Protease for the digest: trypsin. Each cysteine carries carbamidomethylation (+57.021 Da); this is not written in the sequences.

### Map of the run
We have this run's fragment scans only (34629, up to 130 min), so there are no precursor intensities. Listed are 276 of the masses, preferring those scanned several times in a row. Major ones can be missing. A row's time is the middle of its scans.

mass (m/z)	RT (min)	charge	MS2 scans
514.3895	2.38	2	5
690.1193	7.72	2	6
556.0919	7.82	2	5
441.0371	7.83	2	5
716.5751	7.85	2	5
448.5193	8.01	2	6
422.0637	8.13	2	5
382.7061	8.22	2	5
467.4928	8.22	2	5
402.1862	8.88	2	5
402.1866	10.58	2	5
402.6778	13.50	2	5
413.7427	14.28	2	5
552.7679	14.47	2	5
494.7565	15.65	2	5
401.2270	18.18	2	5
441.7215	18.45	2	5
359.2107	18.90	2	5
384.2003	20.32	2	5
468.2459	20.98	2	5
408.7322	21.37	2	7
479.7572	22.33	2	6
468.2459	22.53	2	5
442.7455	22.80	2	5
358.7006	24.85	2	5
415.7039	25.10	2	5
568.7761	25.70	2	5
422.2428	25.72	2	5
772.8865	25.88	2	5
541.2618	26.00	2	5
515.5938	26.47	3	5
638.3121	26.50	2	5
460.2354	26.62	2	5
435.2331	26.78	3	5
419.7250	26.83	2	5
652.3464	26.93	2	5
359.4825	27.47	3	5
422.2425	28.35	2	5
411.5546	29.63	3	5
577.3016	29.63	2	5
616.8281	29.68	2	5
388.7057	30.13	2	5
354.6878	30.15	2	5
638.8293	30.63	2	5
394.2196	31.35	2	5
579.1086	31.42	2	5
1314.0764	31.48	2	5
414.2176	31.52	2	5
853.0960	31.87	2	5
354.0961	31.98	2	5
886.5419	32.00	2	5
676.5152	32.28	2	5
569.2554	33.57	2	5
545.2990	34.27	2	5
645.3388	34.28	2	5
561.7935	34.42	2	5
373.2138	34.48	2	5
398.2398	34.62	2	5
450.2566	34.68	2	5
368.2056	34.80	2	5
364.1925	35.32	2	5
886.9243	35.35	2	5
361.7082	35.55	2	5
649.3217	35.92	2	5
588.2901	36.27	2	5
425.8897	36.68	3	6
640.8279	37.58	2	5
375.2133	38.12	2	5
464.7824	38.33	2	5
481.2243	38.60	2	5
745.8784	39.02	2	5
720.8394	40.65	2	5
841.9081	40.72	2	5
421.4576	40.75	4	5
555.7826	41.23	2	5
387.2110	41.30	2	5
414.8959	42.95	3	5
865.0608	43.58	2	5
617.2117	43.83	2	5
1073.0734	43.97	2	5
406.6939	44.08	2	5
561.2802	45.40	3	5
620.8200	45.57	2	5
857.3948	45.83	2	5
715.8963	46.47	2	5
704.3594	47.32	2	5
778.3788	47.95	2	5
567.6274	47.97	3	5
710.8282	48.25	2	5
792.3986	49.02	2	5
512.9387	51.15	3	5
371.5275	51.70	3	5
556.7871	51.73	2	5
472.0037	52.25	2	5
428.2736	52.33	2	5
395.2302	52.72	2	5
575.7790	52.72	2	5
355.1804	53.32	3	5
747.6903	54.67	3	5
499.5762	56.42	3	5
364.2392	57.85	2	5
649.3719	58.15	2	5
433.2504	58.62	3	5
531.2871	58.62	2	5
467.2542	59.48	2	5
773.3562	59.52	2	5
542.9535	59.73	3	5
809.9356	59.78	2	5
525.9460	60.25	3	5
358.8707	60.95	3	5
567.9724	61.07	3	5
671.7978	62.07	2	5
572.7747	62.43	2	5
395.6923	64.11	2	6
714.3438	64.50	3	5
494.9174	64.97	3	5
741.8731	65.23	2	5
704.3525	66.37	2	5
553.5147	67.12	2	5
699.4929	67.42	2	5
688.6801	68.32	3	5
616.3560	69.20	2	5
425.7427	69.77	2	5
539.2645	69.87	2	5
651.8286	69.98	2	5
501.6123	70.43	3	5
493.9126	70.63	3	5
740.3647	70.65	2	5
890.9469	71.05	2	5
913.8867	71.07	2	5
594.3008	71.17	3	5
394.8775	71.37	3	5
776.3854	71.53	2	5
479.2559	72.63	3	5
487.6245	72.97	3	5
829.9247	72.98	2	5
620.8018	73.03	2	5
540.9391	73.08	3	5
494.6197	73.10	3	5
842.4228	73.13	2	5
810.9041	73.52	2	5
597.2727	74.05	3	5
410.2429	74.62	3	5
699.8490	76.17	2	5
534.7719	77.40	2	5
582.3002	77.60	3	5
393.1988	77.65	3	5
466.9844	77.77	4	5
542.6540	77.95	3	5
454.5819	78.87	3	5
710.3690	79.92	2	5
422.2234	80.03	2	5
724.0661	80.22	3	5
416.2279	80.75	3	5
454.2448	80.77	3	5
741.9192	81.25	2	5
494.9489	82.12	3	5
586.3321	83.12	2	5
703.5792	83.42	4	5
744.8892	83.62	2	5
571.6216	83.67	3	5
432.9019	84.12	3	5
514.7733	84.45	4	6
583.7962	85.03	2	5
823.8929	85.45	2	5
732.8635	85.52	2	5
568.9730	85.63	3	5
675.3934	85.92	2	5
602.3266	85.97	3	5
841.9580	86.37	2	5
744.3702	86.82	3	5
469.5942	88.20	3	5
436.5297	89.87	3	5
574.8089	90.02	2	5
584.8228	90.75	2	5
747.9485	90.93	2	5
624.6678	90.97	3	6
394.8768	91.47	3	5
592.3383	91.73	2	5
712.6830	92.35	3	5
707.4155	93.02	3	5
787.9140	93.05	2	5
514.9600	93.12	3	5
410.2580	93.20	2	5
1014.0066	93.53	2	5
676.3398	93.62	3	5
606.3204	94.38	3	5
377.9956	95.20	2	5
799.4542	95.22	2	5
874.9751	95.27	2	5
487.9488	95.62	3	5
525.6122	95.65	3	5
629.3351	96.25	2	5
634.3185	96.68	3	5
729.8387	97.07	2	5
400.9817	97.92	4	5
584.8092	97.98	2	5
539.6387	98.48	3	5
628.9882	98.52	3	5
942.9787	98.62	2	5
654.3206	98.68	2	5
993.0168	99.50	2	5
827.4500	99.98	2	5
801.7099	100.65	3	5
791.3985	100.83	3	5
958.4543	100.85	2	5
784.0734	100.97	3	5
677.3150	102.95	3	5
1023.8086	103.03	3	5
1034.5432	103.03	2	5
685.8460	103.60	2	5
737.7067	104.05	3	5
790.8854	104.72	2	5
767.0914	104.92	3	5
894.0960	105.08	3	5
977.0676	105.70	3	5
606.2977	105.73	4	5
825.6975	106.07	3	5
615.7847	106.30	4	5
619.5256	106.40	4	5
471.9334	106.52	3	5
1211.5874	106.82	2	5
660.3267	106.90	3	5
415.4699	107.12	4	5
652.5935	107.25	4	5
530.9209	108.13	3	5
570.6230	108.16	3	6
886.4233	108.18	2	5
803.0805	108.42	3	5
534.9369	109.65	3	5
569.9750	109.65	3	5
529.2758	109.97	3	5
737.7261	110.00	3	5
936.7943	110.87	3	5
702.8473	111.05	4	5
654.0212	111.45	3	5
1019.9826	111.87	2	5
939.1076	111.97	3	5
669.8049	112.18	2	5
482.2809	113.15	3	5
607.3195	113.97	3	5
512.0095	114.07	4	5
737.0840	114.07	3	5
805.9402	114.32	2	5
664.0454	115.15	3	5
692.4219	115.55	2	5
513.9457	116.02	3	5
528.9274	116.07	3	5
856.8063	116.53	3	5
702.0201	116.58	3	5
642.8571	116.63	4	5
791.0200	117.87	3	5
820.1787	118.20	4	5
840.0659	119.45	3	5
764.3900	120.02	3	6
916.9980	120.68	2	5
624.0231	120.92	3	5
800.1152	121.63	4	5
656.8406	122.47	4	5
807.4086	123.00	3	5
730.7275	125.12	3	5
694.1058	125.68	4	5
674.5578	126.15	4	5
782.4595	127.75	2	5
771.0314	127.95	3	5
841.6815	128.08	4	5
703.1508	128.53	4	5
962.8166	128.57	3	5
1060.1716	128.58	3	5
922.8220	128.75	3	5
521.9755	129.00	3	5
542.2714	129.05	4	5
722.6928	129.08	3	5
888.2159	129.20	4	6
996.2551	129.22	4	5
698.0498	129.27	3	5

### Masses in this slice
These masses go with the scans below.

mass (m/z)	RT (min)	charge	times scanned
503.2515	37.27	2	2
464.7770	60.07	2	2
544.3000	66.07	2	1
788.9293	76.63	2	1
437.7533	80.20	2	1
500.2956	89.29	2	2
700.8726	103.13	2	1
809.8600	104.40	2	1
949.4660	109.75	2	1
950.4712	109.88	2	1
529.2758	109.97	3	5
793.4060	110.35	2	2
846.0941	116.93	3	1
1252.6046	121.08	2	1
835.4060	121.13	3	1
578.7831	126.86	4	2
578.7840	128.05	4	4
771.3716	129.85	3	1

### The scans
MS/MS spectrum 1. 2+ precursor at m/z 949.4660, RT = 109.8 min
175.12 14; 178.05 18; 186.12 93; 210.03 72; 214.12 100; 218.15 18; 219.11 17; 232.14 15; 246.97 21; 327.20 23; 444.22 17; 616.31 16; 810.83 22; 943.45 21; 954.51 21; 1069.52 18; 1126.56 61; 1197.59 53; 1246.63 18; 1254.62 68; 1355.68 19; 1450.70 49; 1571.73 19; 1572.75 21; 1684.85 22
First choice: NVLDTTGAGDSFNGAFLAK
Certainty: secure
Ions assigned: {"a2": 186.12, "b2": 214.12, "y2": 218.15, "int AF": 219.11, "b3": 327.20, "y9": 954.51, "y10": 1069.52, "y11": 1126.56, "y12": 1197.59, "y13": 1254.62, "y14": 1355.68, "y16": 1571.73, "y17": 1684.85}

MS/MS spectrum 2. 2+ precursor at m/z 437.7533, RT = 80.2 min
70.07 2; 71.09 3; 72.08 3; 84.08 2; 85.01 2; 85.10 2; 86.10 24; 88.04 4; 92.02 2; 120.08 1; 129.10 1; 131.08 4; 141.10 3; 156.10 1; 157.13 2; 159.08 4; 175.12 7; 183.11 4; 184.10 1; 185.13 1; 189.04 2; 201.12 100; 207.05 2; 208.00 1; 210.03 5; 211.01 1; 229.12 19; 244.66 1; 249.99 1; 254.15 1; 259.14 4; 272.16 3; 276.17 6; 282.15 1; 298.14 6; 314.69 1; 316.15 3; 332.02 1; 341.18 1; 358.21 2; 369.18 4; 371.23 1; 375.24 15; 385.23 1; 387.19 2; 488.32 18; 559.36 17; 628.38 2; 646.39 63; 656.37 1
First choice: DLSALVTR
Certainty: secure
Ions assigned: {"V immonium": 72.08, "L/I immonium": 86.10, "a1": 88.04, "int SA-CO": 131.08, "int AL-CO": 157.13, "int SA": 159.08, "y1": 175.12, "int AL": 185.13, "a2": 201.12, "b2": 229.12, "y4^2": 244.66, "int LSA-H2O": 254.15, "y2-NH3": 259.14, "int LSA": 272.16, "y2": 276.17, "b3-H2O": 298.14, "y6-H2O^2": 314.69, "b3": 316.15, "y3-NH3": 358.21, "b4-H2O": 369.18, "y7-H2O^2": 371.23, "y3": 375.24, "b4": 387.19, "y4": 488.32, "y5": 559.36, "y6-H2O": 628.38, "y6": 646.39}

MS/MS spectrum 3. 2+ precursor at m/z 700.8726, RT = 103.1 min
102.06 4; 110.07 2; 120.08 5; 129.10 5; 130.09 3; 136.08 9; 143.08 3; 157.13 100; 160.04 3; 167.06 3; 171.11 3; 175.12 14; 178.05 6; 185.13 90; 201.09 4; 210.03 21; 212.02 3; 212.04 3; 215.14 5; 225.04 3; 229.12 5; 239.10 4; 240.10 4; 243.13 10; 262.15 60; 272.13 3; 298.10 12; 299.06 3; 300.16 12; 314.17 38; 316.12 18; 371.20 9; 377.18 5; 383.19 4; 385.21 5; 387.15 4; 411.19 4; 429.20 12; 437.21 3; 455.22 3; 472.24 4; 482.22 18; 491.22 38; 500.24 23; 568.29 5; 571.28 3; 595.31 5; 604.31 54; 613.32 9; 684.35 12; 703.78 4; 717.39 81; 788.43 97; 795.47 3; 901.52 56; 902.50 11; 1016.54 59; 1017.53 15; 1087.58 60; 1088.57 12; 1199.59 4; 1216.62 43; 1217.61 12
First choice: ALEADLALLNDSR
Certainty: secure
Ions assigned: {"E immonium": 102.06, "a2": 157.13, "y1": 175.12, "b2": 185.13, "int EA": 201.09, "int LE-CO": 215.14, "int DL": 229.12, "int LE": 243.13, "y2": 262.15, "int EAD-H2O": 298.10, "int ADL": 300.16, "b3": 314.17, "int EAD": 316.12, "int ADLA": 371.20, "y3": 377.18, "b4": 385.21, "int LEAD": 429.20, "a5": 472.24, "b5-H2O": 482.22, "y4": 491.22, "b5": 500.24, "b6-H2O": 595.31, "y5": 604.31, "b6": 613.32, "b7": 684.35, "y6": 717.39, "y7": 788.43, "y8": 901.52, "y9": 1016.54, "y10": 1087.58, "y11-NH3": 1199.59, "y11": 1216.62}

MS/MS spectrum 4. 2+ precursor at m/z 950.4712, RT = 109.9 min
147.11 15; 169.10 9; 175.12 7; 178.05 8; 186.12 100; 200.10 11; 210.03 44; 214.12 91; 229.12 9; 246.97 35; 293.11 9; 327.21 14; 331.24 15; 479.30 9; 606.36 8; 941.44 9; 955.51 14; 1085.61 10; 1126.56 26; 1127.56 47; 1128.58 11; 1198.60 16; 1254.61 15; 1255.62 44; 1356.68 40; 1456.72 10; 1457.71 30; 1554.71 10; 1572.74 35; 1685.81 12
First choice: NVLDTTGAGDSFN[+0.9840]GAFLAK with an M+1 precursor
Certainty: probable
Ions assigned: {"y1": 147.11, "a2": 186.12, "b2": 214.12, "int LD": 229.12, "b3": 327.21, "y3": 331.24, "y6": 606.36, "prec-NH3^2": 941.44, "y9": 955.51, "y11": 1127.56, "y12": 1198.60, "y13": 1255.62, "y14": 1356.68, "y15": 1457.71, "y16-H2O": 1554.71, "y16": 1572.74, "y17": 1685.81}

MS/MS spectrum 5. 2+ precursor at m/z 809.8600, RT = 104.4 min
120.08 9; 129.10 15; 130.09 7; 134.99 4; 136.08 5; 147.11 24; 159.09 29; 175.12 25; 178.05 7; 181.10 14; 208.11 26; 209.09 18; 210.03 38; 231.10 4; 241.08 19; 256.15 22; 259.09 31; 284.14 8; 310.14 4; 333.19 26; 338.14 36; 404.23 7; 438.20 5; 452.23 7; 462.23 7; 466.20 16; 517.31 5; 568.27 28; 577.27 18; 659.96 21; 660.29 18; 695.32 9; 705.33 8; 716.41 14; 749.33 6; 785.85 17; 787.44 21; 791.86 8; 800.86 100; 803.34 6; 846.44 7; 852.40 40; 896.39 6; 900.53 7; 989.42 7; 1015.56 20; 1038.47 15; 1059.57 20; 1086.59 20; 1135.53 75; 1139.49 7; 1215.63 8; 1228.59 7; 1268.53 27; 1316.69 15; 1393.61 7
First choice: QPEEPWFQDEWK
Certainty: secure
Ions assigned: {"F immonium": 120.08, "y1-H2O": 129.10, "y1-NH3": 130.09, "y1": 147.11, "W immonium": 159.09, "b2-H2O": 208.11, "b2-NH3": 209.09, "int EE-CO": 231.10, "int EE-H2O": 241.08, "int EE": 259.09, "y2": 333.19, "b3-NH3": 338.14, "y3": 462.23, "b4-H2O": 466.20, "y8^2": 568.27, "y4": 577.27, "y5": 705.33, "b6-H2O": 749.33, "prec-H2O^2": 800.86, "int PWFQDE": 803.34, "y6": 852.40, "b7-H2O": 896.39, "y7": 1038.47, "y8": 1135.53, "b9-H2O": 1139.49, "b10-H2O": 1268.53, "y10": 1393.61}

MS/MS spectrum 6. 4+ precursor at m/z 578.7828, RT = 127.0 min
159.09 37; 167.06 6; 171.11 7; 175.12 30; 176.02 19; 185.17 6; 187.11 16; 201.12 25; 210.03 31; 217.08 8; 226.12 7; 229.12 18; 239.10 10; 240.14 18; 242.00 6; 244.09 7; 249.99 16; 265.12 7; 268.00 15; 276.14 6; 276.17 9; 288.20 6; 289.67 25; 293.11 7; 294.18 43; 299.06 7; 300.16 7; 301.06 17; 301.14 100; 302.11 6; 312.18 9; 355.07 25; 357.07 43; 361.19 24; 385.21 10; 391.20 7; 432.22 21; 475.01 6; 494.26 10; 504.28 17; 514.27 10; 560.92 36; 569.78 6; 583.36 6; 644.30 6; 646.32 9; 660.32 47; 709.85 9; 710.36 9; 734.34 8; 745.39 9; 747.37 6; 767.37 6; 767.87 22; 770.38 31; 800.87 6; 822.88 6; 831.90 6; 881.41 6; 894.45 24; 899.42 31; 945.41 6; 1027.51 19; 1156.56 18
First choice: FKDIFQDVYEKEFEAEFK
Certainty: secure
Ions assigned: {"b2": 276.17, "y2": 294.18, "b3": 391.20, "y4": 494.26, "b4": 504.28, "y8^2": 514.27, "b9-H2O^2": 569.78, "y10^2": 660.32, "y11^2": 709.85, "y12^2": 767.37, "y6": 770.38, "y13-NH3^2": 822.88, "y7-H2O": 881.41, "b7": 894.45, "y7": 899.42, "y8": 1027.51, "b9": 1156.56}

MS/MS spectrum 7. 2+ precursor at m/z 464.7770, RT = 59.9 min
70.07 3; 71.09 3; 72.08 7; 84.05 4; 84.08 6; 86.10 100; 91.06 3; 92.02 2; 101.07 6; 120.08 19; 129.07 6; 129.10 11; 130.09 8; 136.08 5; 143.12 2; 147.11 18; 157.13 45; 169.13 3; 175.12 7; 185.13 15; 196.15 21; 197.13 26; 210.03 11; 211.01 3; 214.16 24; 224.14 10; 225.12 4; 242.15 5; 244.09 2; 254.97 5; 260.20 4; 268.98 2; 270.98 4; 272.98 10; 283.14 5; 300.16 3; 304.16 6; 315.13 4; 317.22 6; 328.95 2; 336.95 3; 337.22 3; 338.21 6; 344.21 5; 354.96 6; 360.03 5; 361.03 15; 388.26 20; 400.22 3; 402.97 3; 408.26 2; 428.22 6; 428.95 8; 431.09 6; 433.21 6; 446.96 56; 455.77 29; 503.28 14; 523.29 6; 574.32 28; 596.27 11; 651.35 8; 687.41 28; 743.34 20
First choice: QILADAGIK
Certainty: secure
Ions assigned: {"Q-NH3 immonium": 84.05, "K-NH3 immonium": 84.08, "L/I immonium": 86.10, "a1": 101.07, "int AG": 129.07, "y1-H2O": 129.10, "y1-NH3": 130.09, "y1": 147.11, "int LA-CO": 157.13, "int LA": 185.13, "a2": 214.16, "b2-H2O": 224.14, "b2-NH3": 225.12, "b2": 242.15, "int DAG": 244.09, "y2": 260.20, "int LAD": 300.16, "int ADAG": 315.13, "y3": 317.22, "b3-H2O": 337.22, "b3-NH3": 338.21, "y7^2": 344.21, "y4": 388.26, "b4-H2O": 408.26, "prec-H2O^2": 455.77, "y5": 503.28, "b5-H2O": 523.29, "y6": 574.32, "b7-H2O": 651.35, "y7": 687.41}

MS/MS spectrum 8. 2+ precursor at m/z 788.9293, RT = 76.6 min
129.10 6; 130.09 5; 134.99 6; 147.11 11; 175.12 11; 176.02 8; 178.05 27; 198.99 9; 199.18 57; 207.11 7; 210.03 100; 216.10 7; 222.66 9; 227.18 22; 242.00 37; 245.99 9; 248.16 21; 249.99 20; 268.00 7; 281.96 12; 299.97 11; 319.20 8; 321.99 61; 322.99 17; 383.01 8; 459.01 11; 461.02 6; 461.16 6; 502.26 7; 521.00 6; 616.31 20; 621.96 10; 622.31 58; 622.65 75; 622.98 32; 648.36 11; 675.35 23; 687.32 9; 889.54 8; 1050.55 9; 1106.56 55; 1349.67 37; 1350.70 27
First choice: IISDEEIKSEIATK with an M+1 precursor
Certainty: probable
Ions assigned: {"y1-H2O": 129.10, "y1-NH3": 130.09, "y1": 147.11, "a2": 199.18, "b2": 227.18, "y2": 248.16, "y3": 319.20, "y6": 648.36, "y12^2": 675.35, "b6": 687.32, "y8": 889.54, "y12": 1349.67}

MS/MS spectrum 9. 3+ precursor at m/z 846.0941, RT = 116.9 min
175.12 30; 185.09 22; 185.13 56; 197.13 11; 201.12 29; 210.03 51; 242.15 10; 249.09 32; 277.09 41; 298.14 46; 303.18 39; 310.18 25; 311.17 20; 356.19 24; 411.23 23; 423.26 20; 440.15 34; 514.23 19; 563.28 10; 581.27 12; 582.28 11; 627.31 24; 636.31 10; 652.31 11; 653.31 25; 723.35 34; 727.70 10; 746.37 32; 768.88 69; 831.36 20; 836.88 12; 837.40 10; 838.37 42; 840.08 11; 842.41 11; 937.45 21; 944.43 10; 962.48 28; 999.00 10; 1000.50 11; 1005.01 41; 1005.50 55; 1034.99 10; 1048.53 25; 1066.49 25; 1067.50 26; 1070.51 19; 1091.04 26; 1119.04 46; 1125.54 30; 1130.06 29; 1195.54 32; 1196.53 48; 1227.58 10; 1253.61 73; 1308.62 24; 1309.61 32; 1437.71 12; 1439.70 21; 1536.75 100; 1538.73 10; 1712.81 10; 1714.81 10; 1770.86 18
First choice: AIGNPAELSFPSVGAYDGMHVIYK
Certainty: secure
Ions assigned: {"b2": 185.13, "b3": 242.15, "int PAE": 298.14, "y2": 310.18, "b4": 356.19, "int PAEL": 411.23, "y3": 423.26, "y9^2": 563.28, "y11^2": 627.31, "b7-NH3": 636.31, "y14^2": 768.88, "prec-H2O^3": 840.08, "y15^2": 842.41, "y8": 962.48, "y20^2": 1091.04, "y9": 1125.54, "y11": 1253.61, "y13": 1439.70, "y14": 1536.75, "y16": 1770.86}

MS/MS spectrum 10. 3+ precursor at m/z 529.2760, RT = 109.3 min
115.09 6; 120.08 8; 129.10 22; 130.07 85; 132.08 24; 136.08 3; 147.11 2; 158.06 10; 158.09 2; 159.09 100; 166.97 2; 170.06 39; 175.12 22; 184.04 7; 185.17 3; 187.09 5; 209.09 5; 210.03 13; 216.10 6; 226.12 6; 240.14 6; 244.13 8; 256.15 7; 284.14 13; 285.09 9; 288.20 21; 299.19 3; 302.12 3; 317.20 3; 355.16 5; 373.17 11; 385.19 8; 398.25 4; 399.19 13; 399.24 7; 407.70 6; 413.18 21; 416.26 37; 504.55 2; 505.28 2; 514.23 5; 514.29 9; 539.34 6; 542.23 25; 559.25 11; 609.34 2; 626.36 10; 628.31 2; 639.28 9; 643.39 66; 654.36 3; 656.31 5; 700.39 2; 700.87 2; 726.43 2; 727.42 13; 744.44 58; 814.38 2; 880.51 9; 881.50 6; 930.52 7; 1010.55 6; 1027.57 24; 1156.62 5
First choice: WDKEPWTNLQLR
Certainty: secure
Ions assigned: {"y1-NH3": 158.09, "W immonium": 159.09, "y1": 175.12, "int TN": 216.10, "int DK": 244.13, "int PW-CO": 256.15, "int PW": 284.14, "y2": 288.20, "b2": 302.12, "int DKE-H2O": 355.16, "int DKE": 373.17, "int PWT": 385.19, "y3-H2O": 398.25, "y3-NH3": 399.24, "b3-NH3": 413.18, "y3": 416.26, "y8-H2O^2": 505.28, "y8^2": 514.29, "b4-NH3": 542.23, "b4": 559.25, "y5-NH3": 626.36, "a5": 628.31, "b5-NH3": 639.28, "y5": 643.39, "b5": 656.31, "y6-H2O": 726.43, "y6-NH3": 727.42, "y6": 744.44, "y7": 930.52, "y8-NH3": 1010.55, "y8": 1027.57, "y9": 1156.62}

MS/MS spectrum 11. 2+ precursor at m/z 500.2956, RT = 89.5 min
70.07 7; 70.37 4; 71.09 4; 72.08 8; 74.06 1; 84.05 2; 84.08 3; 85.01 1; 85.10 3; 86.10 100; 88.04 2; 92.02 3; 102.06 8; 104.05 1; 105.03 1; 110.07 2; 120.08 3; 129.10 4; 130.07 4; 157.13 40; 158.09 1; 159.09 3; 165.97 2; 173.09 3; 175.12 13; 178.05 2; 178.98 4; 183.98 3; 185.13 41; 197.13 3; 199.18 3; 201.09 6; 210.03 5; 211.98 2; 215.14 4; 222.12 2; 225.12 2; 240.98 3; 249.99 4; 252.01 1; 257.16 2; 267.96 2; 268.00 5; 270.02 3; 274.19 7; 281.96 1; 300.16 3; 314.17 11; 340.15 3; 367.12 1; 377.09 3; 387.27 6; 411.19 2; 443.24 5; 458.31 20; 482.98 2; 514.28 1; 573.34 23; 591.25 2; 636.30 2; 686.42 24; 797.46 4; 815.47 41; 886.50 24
First choice: LAELDALVR
Certainty: secure
Ions assigned: {"V immonium": 72.08, "E-H2O immonium": 84.05, "L/I immonium": 86.10, "D immonium": 88.04, "E immonium": 102.06, "a2": 157.13, "y1-NH3": 158.09, "int AE-CO": 173.09, "y1": 175.12, "b2": 185.13, "int AE": 201.09, "y2-NH3": 257.16, "y2": 274.19, "int LDA": 300.16, "b3": 314.17, "y3": 387.27, "y4": 458.31, "y5": 573.34, "y6": 686.42, "y7-H2O": 797.46, "y7": 815.47, "y8": 886.50}

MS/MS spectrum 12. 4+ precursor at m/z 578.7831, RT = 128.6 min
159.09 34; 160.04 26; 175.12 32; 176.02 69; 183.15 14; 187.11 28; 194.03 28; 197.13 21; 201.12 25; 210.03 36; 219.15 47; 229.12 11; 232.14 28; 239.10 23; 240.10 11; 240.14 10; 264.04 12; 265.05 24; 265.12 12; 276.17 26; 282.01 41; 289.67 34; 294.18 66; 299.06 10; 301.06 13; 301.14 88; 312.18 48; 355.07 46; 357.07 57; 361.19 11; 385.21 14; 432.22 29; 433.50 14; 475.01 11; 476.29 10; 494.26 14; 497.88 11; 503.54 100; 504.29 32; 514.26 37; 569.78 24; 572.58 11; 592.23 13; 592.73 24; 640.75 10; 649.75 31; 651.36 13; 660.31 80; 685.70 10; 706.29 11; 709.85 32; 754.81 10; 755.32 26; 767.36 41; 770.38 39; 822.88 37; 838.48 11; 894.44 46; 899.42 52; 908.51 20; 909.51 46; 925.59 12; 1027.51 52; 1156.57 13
The same precursor as scan 6, but 2 min later. Recurring here: that scan's y4, y6, y7, y8, y8^2, y10^2, y11^2 and y12^2.
First choice: FKDIFQDVYEKEFEAEFK
Certainty: secure
Ions assigned: {"b2": 276.17, "y2": 294.18, "a4": 476.29, "y4": 494.26, "b4": 504.29, "y8^2": 514.26, "b9-H2O^2": 569.78, "b5": 651.36, "y10^2": 660.31, "y11^2": 709.85, "y12^2": 767.36, "y6": 770.38, "y13-NH3^2": 822.88, "b7": 894.44, "y7": 899.42, "y8": 1027.51, "b9": 1156.57}

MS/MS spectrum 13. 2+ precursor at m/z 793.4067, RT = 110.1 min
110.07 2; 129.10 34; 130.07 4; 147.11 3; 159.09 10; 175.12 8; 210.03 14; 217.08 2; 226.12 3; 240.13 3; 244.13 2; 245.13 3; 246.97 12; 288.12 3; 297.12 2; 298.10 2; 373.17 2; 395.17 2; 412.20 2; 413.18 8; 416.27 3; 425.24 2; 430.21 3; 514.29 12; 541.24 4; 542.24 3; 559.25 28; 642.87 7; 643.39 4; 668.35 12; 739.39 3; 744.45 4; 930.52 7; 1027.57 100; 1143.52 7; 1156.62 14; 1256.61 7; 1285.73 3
Same neutral mass as scan 10, in a different charge state. Recurring here: scan 10's y1, y3, y5, y6, y7, y8, y8^2 and y9.
First choice: WDKEPWTNLQLR
Certainty: secure
Ions assigned: {"W immonium": 159.09, "y1": 175.12, "int DK": 244.13, "int DKE": 373.17, "b3-H2O": 412.20, "b3-NH3": 413.18, "y3": 416.27, "b3": 430.21, "y8^2": 514.29, "b4-H2O": 541.24, "b4": 559.25, "y10^2": 642.87, "y5": 643.39, "y6": 744.45, "y7": 930.52, "y8": 1027.57, "y9": 1156.62}

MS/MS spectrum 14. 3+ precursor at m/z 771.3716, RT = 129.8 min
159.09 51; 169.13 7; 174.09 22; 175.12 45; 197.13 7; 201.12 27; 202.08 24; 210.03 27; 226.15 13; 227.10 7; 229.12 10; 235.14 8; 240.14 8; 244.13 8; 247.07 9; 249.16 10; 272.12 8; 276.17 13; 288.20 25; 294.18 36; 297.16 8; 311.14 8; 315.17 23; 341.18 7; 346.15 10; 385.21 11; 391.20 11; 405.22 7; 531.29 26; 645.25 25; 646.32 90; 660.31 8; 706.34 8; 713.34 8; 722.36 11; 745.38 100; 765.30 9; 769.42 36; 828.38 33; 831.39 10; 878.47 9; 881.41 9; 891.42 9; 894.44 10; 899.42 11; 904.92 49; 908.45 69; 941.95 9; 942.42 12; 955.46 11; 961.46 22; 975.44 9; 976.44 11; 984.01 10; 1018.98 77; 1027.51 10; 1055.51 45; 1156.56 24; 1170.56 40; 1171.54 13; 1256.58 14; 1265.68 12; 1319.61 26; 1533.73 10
The same neutral mass as scan 6, at another charge, but 3 min later. Shared peaks include that scan's b2, b3, b7, b9, y2, y7, y8 and y10^2.
First choice: FKDIFQDVYEKEFEAEFK
Certainty: probable
Ions assigned: {"b4-NH3^2": 244.13, "b2": 276.17, "y2": 294.18, "b3": 391.20, "y3-H2O": 405.22, "y10^2": 660.31, "y17^3": 722.36, "y13^2": 831.39, "y7-H2O": 881.41, "b7": 894.44, "y7": 899.42, "y14^2": 904.92, "y15^2": 961.46, "y16^2": 1018.98, "y8": 1027.51, "b9": 1156.56, "y10": 1319.61, "y12": 1533.73}
Likely co-fragmented peptide: NSLNPKDWWDFYVDNEIR (3+, m/z 771.03): y1 175.12, b2 202.08, y2 288.20, b3 315.17, y4 531.29, y5 646.32, y6 745.38, y7 908.45, b8 955.46, y8 1055.51, b10 1256.58

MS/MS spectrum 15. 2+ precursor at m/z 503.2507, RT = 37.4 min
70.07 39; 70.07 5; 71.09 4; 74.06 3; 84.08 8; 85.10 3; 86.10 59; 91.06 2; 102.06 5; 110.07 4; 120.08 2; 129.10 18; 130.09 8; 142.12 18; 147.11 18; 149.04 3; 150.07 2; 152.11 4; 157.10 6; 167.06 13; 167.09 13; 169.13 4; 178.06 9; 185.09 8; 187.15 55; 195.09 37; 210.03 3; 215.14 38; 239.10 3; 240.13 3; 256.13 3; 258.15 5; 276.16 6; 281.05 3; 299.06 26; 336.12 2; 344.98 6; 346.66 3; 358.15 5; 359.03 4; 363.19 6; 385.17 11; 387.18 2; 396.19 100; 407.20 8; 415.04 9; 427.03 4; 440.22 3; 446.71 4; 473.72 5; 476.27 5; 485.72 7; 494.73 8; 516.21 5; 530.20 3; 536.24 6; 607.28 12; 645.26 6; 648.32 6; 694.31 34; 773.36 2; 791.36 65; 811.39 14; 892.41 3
First choice: ITPSAEMEK
Certainty: favoured
Other contenders: LTPSAEMEK - outside chance
The I/L forms fit the peaks equally well.
Ions assigned for the leading candidate: {"P immonium": 70.07, "T immonium": 74.06, "K-NH3 immonium": 84.08, "L/I immonium": 86.10, "E immonium": 102.06, "y1-H2O": 129.10, "y1-NH3": 130.09, "y1": 147.11, "int PS-CO": 157.10, "int PS": 185.09, "a2": 187.15, "b2": 215.14, "int PSA": 256.13, "y2-H2O": 258.15, "y2": 276.16, "int PSAE": 385.17, "y7-H2O^2": 387.18, "y7^2": 396.19, "y3": 407.20, "y8^2": 446.71, "prec-NH3^2": 494.73, "int PSAEM": 516.21, "y4": 536.24, "y5": 607.28, "int PSAEME": 645.26, "y6": 694.31, "y7-H2O": 773.36, "y7": 791.36, "y8": 892.41}
Likely co-fragmented peptide: GHYGDISEK (2+, m/z 503.24): b2 195.09, b3 358.15, y3 363.19, y4 476.27, b5 530.20, y6 648.32, y7 811.39

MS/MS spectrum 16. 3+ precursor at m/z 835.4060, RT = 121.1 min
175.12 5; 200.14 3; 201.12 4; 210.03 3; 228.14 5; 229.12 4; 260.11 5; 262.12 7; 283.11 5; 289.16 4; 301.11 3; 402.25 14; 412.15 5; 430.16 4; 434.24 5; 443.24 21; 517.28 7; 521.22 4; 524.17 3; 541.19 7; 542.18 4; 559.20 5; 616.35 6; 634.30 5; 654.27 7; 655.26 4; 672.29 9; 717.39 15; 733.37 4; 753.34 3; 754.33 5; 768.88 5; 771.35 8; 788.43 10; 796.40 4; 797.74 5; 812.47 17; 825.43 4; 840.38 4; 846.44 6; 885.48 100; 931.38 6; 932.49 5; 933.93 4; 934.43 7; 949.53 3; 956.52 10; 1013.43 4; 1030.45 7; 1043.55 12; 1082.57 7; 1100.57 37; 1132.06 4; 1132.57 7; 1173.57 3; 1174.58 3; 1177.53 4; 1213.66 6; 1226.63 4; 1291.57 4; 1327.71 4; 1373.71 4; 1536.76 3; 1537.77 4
First choice: EGNEEIVCVFNLGSAPATVDLGGR
Certainty: secure
Ions assigned: {"y1": 175.12, "int NL-CO": 200.14, "int TV": 201.12, "int NL": 228.14, "int DL": 229.12, "int VC": 260.11, "int FN": 262.12, "b3-H2O": 283.11, "y3": 289.16, "b3": 301.11, "y4": 402.25, "b4-H2O": 412.15, "b4": 430.16, "y9-H2O^2": 434.24, "y9^2": 443.24, "y5": 517.28, "int CVFN": 521.22, "b5-H2O": 541.19, "b5-NH3": 542.18, "b5": 559.20, "y6": 616.35, "b6-H2O": 654.27, "b6-NH3": 655.26, "b6": 672.29, "y7": 717.39, "b7-H2O": 753.34, "b7-NH3": 754.33, "b7": 771.35, "y8": 788.43, "y9": 885.48, "b8": 931.38, "y10": 956.52, "b9-NH3": 1013.43, "b9": 1030.45, "y11": 1043.55, "y12-H2O": 1082.57, "y12": 1100.57, "b10": 1177.53, "y13": 1213.66, "b11": 1291.57, "y14": 1327.71}
Likely co-fragmented peptide: IKADNVDVIYFGGYHPEGGLLAR (3+, m/z 835.44): y8 812.47, y9 949.53, y12 1226.63, y13 1373.71, y14 1536.76

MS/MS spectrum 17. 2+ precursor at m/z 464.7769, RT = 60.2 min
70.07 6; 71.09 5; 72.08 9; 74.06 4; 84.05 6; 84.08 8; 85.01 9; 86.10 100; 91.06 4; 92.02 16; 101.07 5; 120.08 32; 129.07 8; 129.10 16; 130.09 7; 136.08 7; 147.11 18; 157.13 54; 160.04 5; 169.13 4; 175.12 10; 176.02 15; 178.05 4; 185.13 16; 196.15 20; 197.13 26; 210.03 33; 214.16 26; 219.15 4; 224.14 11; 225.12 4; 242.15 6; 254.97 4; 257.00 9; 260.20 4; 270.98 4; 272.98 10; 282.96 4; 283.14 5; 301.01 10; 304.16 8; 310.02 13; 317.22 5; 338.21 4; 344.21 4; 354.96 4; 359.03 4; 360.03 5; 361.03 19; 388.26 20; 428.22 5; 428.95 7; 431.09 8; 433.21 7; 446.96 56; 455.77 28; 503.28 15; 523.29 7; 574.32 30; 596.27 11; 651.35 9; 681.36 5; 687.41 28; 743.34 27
Same precursor as scan 7 and at about the same time. The peaks in common include scan 7's y1, y2, y3, y4, y5, y6, y7 and y7^2.
First choice: QILADAGIK
Certainty: secure
Ions assigned: {"Q-NH3 immonium": 84.05, "K-NH3 immonium": 84.08, "L/I immonium": 86.10, "a1": 101.07, "y1-H2O": 129.10, "y1-NH3": 130.09, "y1": 147.11, "a2": 214.16, "b2-H2O": 224.14, "b2-NH3": 225.12, "b2": 242.15, "y2": 260.20, "y3": 317.22, "b3-NH3": 338.21, "y7^2": 344.21, "y4": 388.26, "prec-H2O^2": 455.77, "y5": 503.28, "b5-H2O": 523.29, "y6": 574.32, "b7-H2O": 651.35, "y7": 687.41}

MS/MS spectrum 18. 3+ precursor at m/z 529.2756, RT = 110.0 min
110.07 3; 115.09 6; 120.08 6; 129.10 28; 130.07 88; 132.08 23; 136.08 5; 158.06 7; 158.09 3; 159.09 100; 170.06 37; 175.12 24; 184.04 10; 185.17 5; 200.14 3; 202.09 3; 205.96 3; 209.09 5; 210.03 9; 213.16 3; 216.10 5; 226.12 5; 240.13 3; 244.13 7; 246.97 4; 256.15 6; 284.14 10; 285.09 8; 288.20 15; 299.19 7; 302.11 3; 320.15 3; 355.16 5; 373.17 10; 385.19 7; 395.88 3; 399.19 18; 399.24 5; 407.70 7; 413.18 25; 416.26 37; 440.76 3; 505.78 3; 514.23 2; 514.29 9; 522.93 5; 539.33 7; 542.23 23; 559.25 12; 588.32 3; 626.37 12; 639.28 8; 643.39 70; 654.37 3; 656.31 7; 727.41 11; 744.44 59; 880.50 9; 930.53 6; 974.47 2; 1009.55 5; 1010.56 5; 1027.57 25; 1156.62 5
The same precursor as scan 10. The peaks in common include scan 10's y2, y3, y5, y6, y7, y8, y8^2 and y9.
First choice: WDKEPWTNLQLR
Certainty: secure
Ions assigned: {"y1-NH3": 158.09, "W immonium": 159.09, "y1": 175.12, "int TN": 216.10, "int DK": 244.13, "int PW-CO": 256.15, "int PW": 284.14, "y2": 288.20, "b2": 302.11, "b5-NH3^2": 320.15, "int DKE-H2O": 355.16, "int DKE": 373.17, "int PWT": 385.19, "y3-NH3": 399.24, "b3-NH3": 413.18, "y3": 416.26, "y8-NH3^2": 505.78, "y8^2": 514.29, "b4-NH3": 542.23, "b4": 559.25, "y5-NH3": 626.37, "b5-NH3": 639.28, "y5": 643.39, "b5": 656.31, "y6-NH3": 727.41, "y6": 744.44, "y7": 930.53, "y8-NH3": 1010.56, "y8": 1027.57, "y9": 1156.62}

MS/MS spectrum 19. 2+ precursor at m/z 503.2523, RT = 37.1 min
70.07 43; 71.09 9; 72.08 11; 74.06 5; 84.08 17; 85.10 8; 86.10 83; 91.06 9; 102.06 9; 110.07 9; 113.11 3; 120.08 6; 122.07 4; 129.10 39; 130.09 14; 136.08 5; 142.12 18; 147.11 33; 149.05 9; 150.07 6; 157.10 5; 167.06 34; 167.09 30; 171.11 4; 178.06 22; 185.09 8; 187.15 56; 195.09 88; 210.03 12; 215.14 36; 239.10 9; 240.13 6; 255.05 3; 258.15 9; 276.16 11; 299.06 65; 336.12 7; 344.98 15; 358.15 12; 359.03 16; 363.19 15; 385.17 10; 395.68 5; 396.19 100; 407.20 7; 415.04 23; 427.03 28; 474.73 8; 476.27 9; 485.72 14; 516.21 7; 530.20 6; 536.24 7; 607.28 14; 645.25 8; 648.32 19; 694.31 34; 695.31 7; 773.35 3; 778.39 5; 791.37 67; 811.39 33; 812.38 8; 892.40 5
First choice: ITPSAEMEK
Certainty: favoured
Other contenders: LTPSAEMEK - outside chance
The I/L forms fit the peaks equally well.
Ions assigned for the leading candidate: {"P immonium": 70.07, "T immonium": 74.06, "K-NH3 immonium": 84.08, "L/I immonium": 86.10, "E immonium": 102.06, "y1-H2O": 129.10, "y1-NH3": 130.09, "y1": 147.11, "int PS-CO": 157.10, "int PS": 185.09, "a2": 187.15, "b2": 215.14, "y2-H2O": 258.15, "y2": 276.16, "int PSAE": 385.17, "y7^2": 396.19, "y3": 407.20, "int PSAEM": 516.21, "y4": 536.24, "y5": 607.28, "y6": 694.31, "y7": 791.37}
Likely co-fragmented peptide: GHYGDISEK (2+, m/z 503.24): b2 195.09, b3 358.15, y3 363.19, y4 476.27, y6 648.32, y7 811.39

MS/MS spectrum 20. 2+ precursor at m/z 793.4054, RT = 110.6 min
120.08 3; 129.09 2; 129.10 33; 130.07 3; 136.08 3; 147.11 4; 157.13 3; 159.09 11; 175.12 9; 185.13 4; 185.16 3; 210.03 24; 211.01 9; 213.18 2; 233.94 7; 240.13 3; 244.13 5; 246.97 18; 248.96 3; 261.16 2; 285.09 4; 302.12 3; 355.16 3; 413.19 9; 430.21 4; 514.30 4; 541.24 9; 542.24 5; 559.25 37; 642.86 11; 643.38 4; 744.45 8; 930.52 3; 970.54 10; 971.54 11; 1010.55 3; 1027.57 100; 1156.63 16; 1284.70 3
The same precursor as scan 13. The peaks in common include scan 13's y1, y5, y6, y7, y8, y8^2, y9 and y10^2.
First choice: WDKEPWTNLQLR
Certainty: probable
Ions assigned: {"W immonium": 159.09, "y1": 175.12, "int DK": 244.13, "b2": 302.12, "b3-NH3": 413.19, "b3": 430.21, "y8^2": 514.30, "b4-H2O": 541.24, "b4-NH3": 542.24, "b4": 559.25, "y10^2": 642.86, "y5": 643.38, "y6": 744.45, "y7": 930.52, "y8-NH3": 1010.55, "y8": 1027.57, "y9": 1156.63, "y10": 1284.70}

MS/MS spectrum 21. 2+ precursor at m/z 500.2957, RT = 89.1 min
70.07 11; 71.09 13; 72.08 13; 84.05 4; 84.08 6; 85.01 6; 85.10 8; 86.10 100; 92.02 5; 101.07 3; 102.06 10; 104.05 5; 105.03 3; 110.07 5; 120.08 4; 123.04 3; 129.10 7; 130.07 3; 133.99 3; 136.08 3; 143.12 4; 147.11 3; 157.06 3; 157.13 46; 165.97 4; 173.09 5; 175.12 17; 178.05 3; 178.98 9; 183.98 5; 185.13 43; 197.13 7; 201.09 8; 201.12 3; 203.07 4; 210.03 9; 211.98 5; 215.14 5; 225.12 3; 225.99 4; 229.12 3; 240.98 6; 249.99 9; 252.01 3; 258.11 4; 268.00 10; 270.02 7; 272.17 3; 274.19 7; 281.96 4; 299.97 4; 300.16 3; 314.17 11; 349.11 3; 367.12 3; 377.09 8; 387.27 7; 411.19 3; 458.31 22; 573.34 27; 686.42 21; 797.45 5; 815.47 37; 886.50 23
The same precursor as scan 11 and at about the same time. The peaks in common include scan 11's y1, y2, y3, y4, y5, y6, y7 and y8.
First choice: LAELDALVR
Certainty: secure
Ions assigned: {"V immonium": 72.08, "E-H2O immonium": 84.05, "L/I immonium": 86.10, "E immonium": 102.06, "a2": 157.13, "int AE-CO": 173.09, "y1": 175.12, "b2": 185.13, "int AE": 201.09, "int LD-CO": 201.12, "int LD": 229.12, "y2": 274.19, "int LDA": 300.16, "b3": 314.17, "y3": 387.27, "y4": 458.31, "y5": 573.34, "y6": 686.42, "y7-H2O": 797.45, "y7": 815.47, "y8": 886.50}

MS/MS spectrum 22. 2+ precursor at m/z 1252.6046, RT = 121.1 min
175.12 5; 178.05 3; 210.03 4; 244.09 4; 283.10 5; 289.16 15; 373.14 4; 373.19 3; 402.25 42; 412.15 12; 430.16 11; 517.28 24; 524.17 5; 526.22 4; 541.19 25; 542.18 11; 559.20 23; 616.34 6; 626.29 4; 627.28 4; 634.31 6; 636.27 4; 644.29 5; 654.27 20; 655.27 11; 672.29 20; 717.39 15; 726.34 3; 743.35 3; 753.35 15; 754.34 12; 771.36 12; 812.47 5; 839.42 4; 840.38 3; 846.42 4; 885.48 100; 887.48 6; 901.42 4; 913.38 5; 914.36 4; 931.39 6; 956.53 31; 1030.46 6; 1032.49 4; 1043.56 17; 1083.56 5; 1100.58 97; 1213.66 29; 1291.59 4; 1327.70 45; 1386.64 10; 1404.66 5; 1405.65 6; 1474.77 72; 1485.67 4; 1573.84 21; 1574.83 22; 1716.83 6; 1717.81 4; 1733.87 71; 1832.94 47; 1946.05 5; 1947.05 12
Same neutral mass as scan 16, at another charge and at about the same time. Shared peaks include that scan's y6, y7, y9, y10, y11, y12, y13 and y14.
First choice: EGNEEIVCVFNLGSAPATVDLGGR
Certainty: secure
Ions assigned: {"y1": 175.12, "int NE": 244.09, "b3-H2O": 283.10, "y3": 289.16, "int NEE": 373.14, "y4": 402.25, "b4-H2O": 412.15, "b4": 430.16, "y5": 517.28, "b5-H2O": 541.19, "b5-NH3": 542.18, "b5": 559.20, "y6": 616.34, "a6": 644.29, "b6-H2O": 654.27, "b6-NH3": 655.27, "b6": 672.29, "y7": 717.39, "b7-H2O": 753.35, "b7-NH3": 754.34, "b7": 771.36, "y9": 885.48, "b8-H2O": 913.38, "b8-NH3": 914.36, "b8": 931.39, "y10": 956.53, "b9": 1030.46, "y11": 1043.56, "y12-NH3": 1083.56, "y12": 1100.58, "y13": 1213.66, "y14": 1327.70, "b12-H2O": 1386.64, "b12": 1404.66, "y15": 1474.77, "y16": 1573.84, "y17-NH3": 1716.83, "y17": 1733.87, "y18": 1832.94, "y19": 1946.05}

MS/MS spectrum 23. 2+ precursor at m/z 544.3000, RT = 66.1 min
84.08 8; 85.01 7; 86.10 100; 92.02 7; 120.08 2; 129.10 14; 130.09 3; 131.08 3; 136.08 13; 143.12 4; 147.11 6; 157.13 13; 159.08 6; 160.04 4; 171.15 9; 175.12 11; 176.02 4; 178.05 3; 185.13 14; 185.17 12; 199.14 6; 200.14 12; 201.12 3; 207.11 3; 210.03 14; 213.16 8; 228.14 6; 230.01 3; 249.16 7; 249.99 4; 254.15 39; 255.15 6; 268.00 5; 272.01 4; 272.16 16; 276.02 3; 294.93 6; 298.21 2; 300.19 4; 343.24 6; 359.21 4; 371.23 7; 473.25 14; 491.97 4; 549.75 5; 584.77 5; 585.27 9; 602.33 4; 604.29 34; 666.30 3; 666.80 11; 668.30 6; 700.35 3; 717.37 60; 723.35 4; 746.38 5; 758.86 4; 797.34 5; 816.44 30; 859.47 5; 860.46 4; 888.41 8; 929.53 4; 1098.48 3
First choice: ASLVLMNSPR
Certainty: secure
Ions assigned: {"L/I immonium": 86.10, "a2": 131.08, "b2": 159.08, "y1": 175.12, "int LV-CO": 185.17, "int SL": 201.12, "int LV": 213.16, "b3-H2O": 254.15, "y2-NH3": 255.15, "b3": 272.16, "int SLV": 300.19, "a4": 343.24, "y3": 359.21, "b4": 371.23, "y4": 473.25, "y5": 604.29, "y6-NH3": 700.35, "y6": 717.37, "y7": 816.44, "y8": 929.53}

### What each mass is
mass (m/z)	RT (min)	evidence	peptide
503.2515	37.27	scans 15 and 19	ITPSAEMEK (I or L uncertain)
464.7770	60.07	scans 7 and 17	QILADAGIK
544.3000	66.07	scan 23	ASLVLMNSPR
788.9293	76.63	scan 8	IISDEEIKSEIATK with an M+1 precursor
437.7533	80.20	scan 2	DLSALVTR
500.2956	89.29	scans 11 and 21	LAELDALVR
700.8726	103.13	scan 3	ALEADLALLNDSR
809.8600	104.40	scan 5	QPEEPWFQDEWK
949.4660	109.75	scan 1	NVLDTTGAGDSFNGAFLAK
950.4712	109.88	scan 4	NVLDTTGAGDSFN[+0.9840]GAFLAK with an M+1 precursor
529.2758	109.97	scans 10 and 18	WDKEPWTNLQLR
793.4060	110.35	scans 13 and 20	WDKEPWTNLQLR
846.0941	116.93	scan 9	AIGNPAELSFPSVGAYDGMHVIYK
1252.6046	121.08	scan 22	EGNEEIVCVFNLGSAPATVDLGGR
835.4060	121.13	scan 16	EGNEEIVCVFNLGSAPATVDLGGR
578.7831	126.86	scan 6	FKDIFQDVYEKEFEAEFK
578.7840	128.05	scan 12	FKDIFQDVYEKEFEAEFK
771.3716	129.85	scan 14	FKDIFQDVYEKEFEAEFK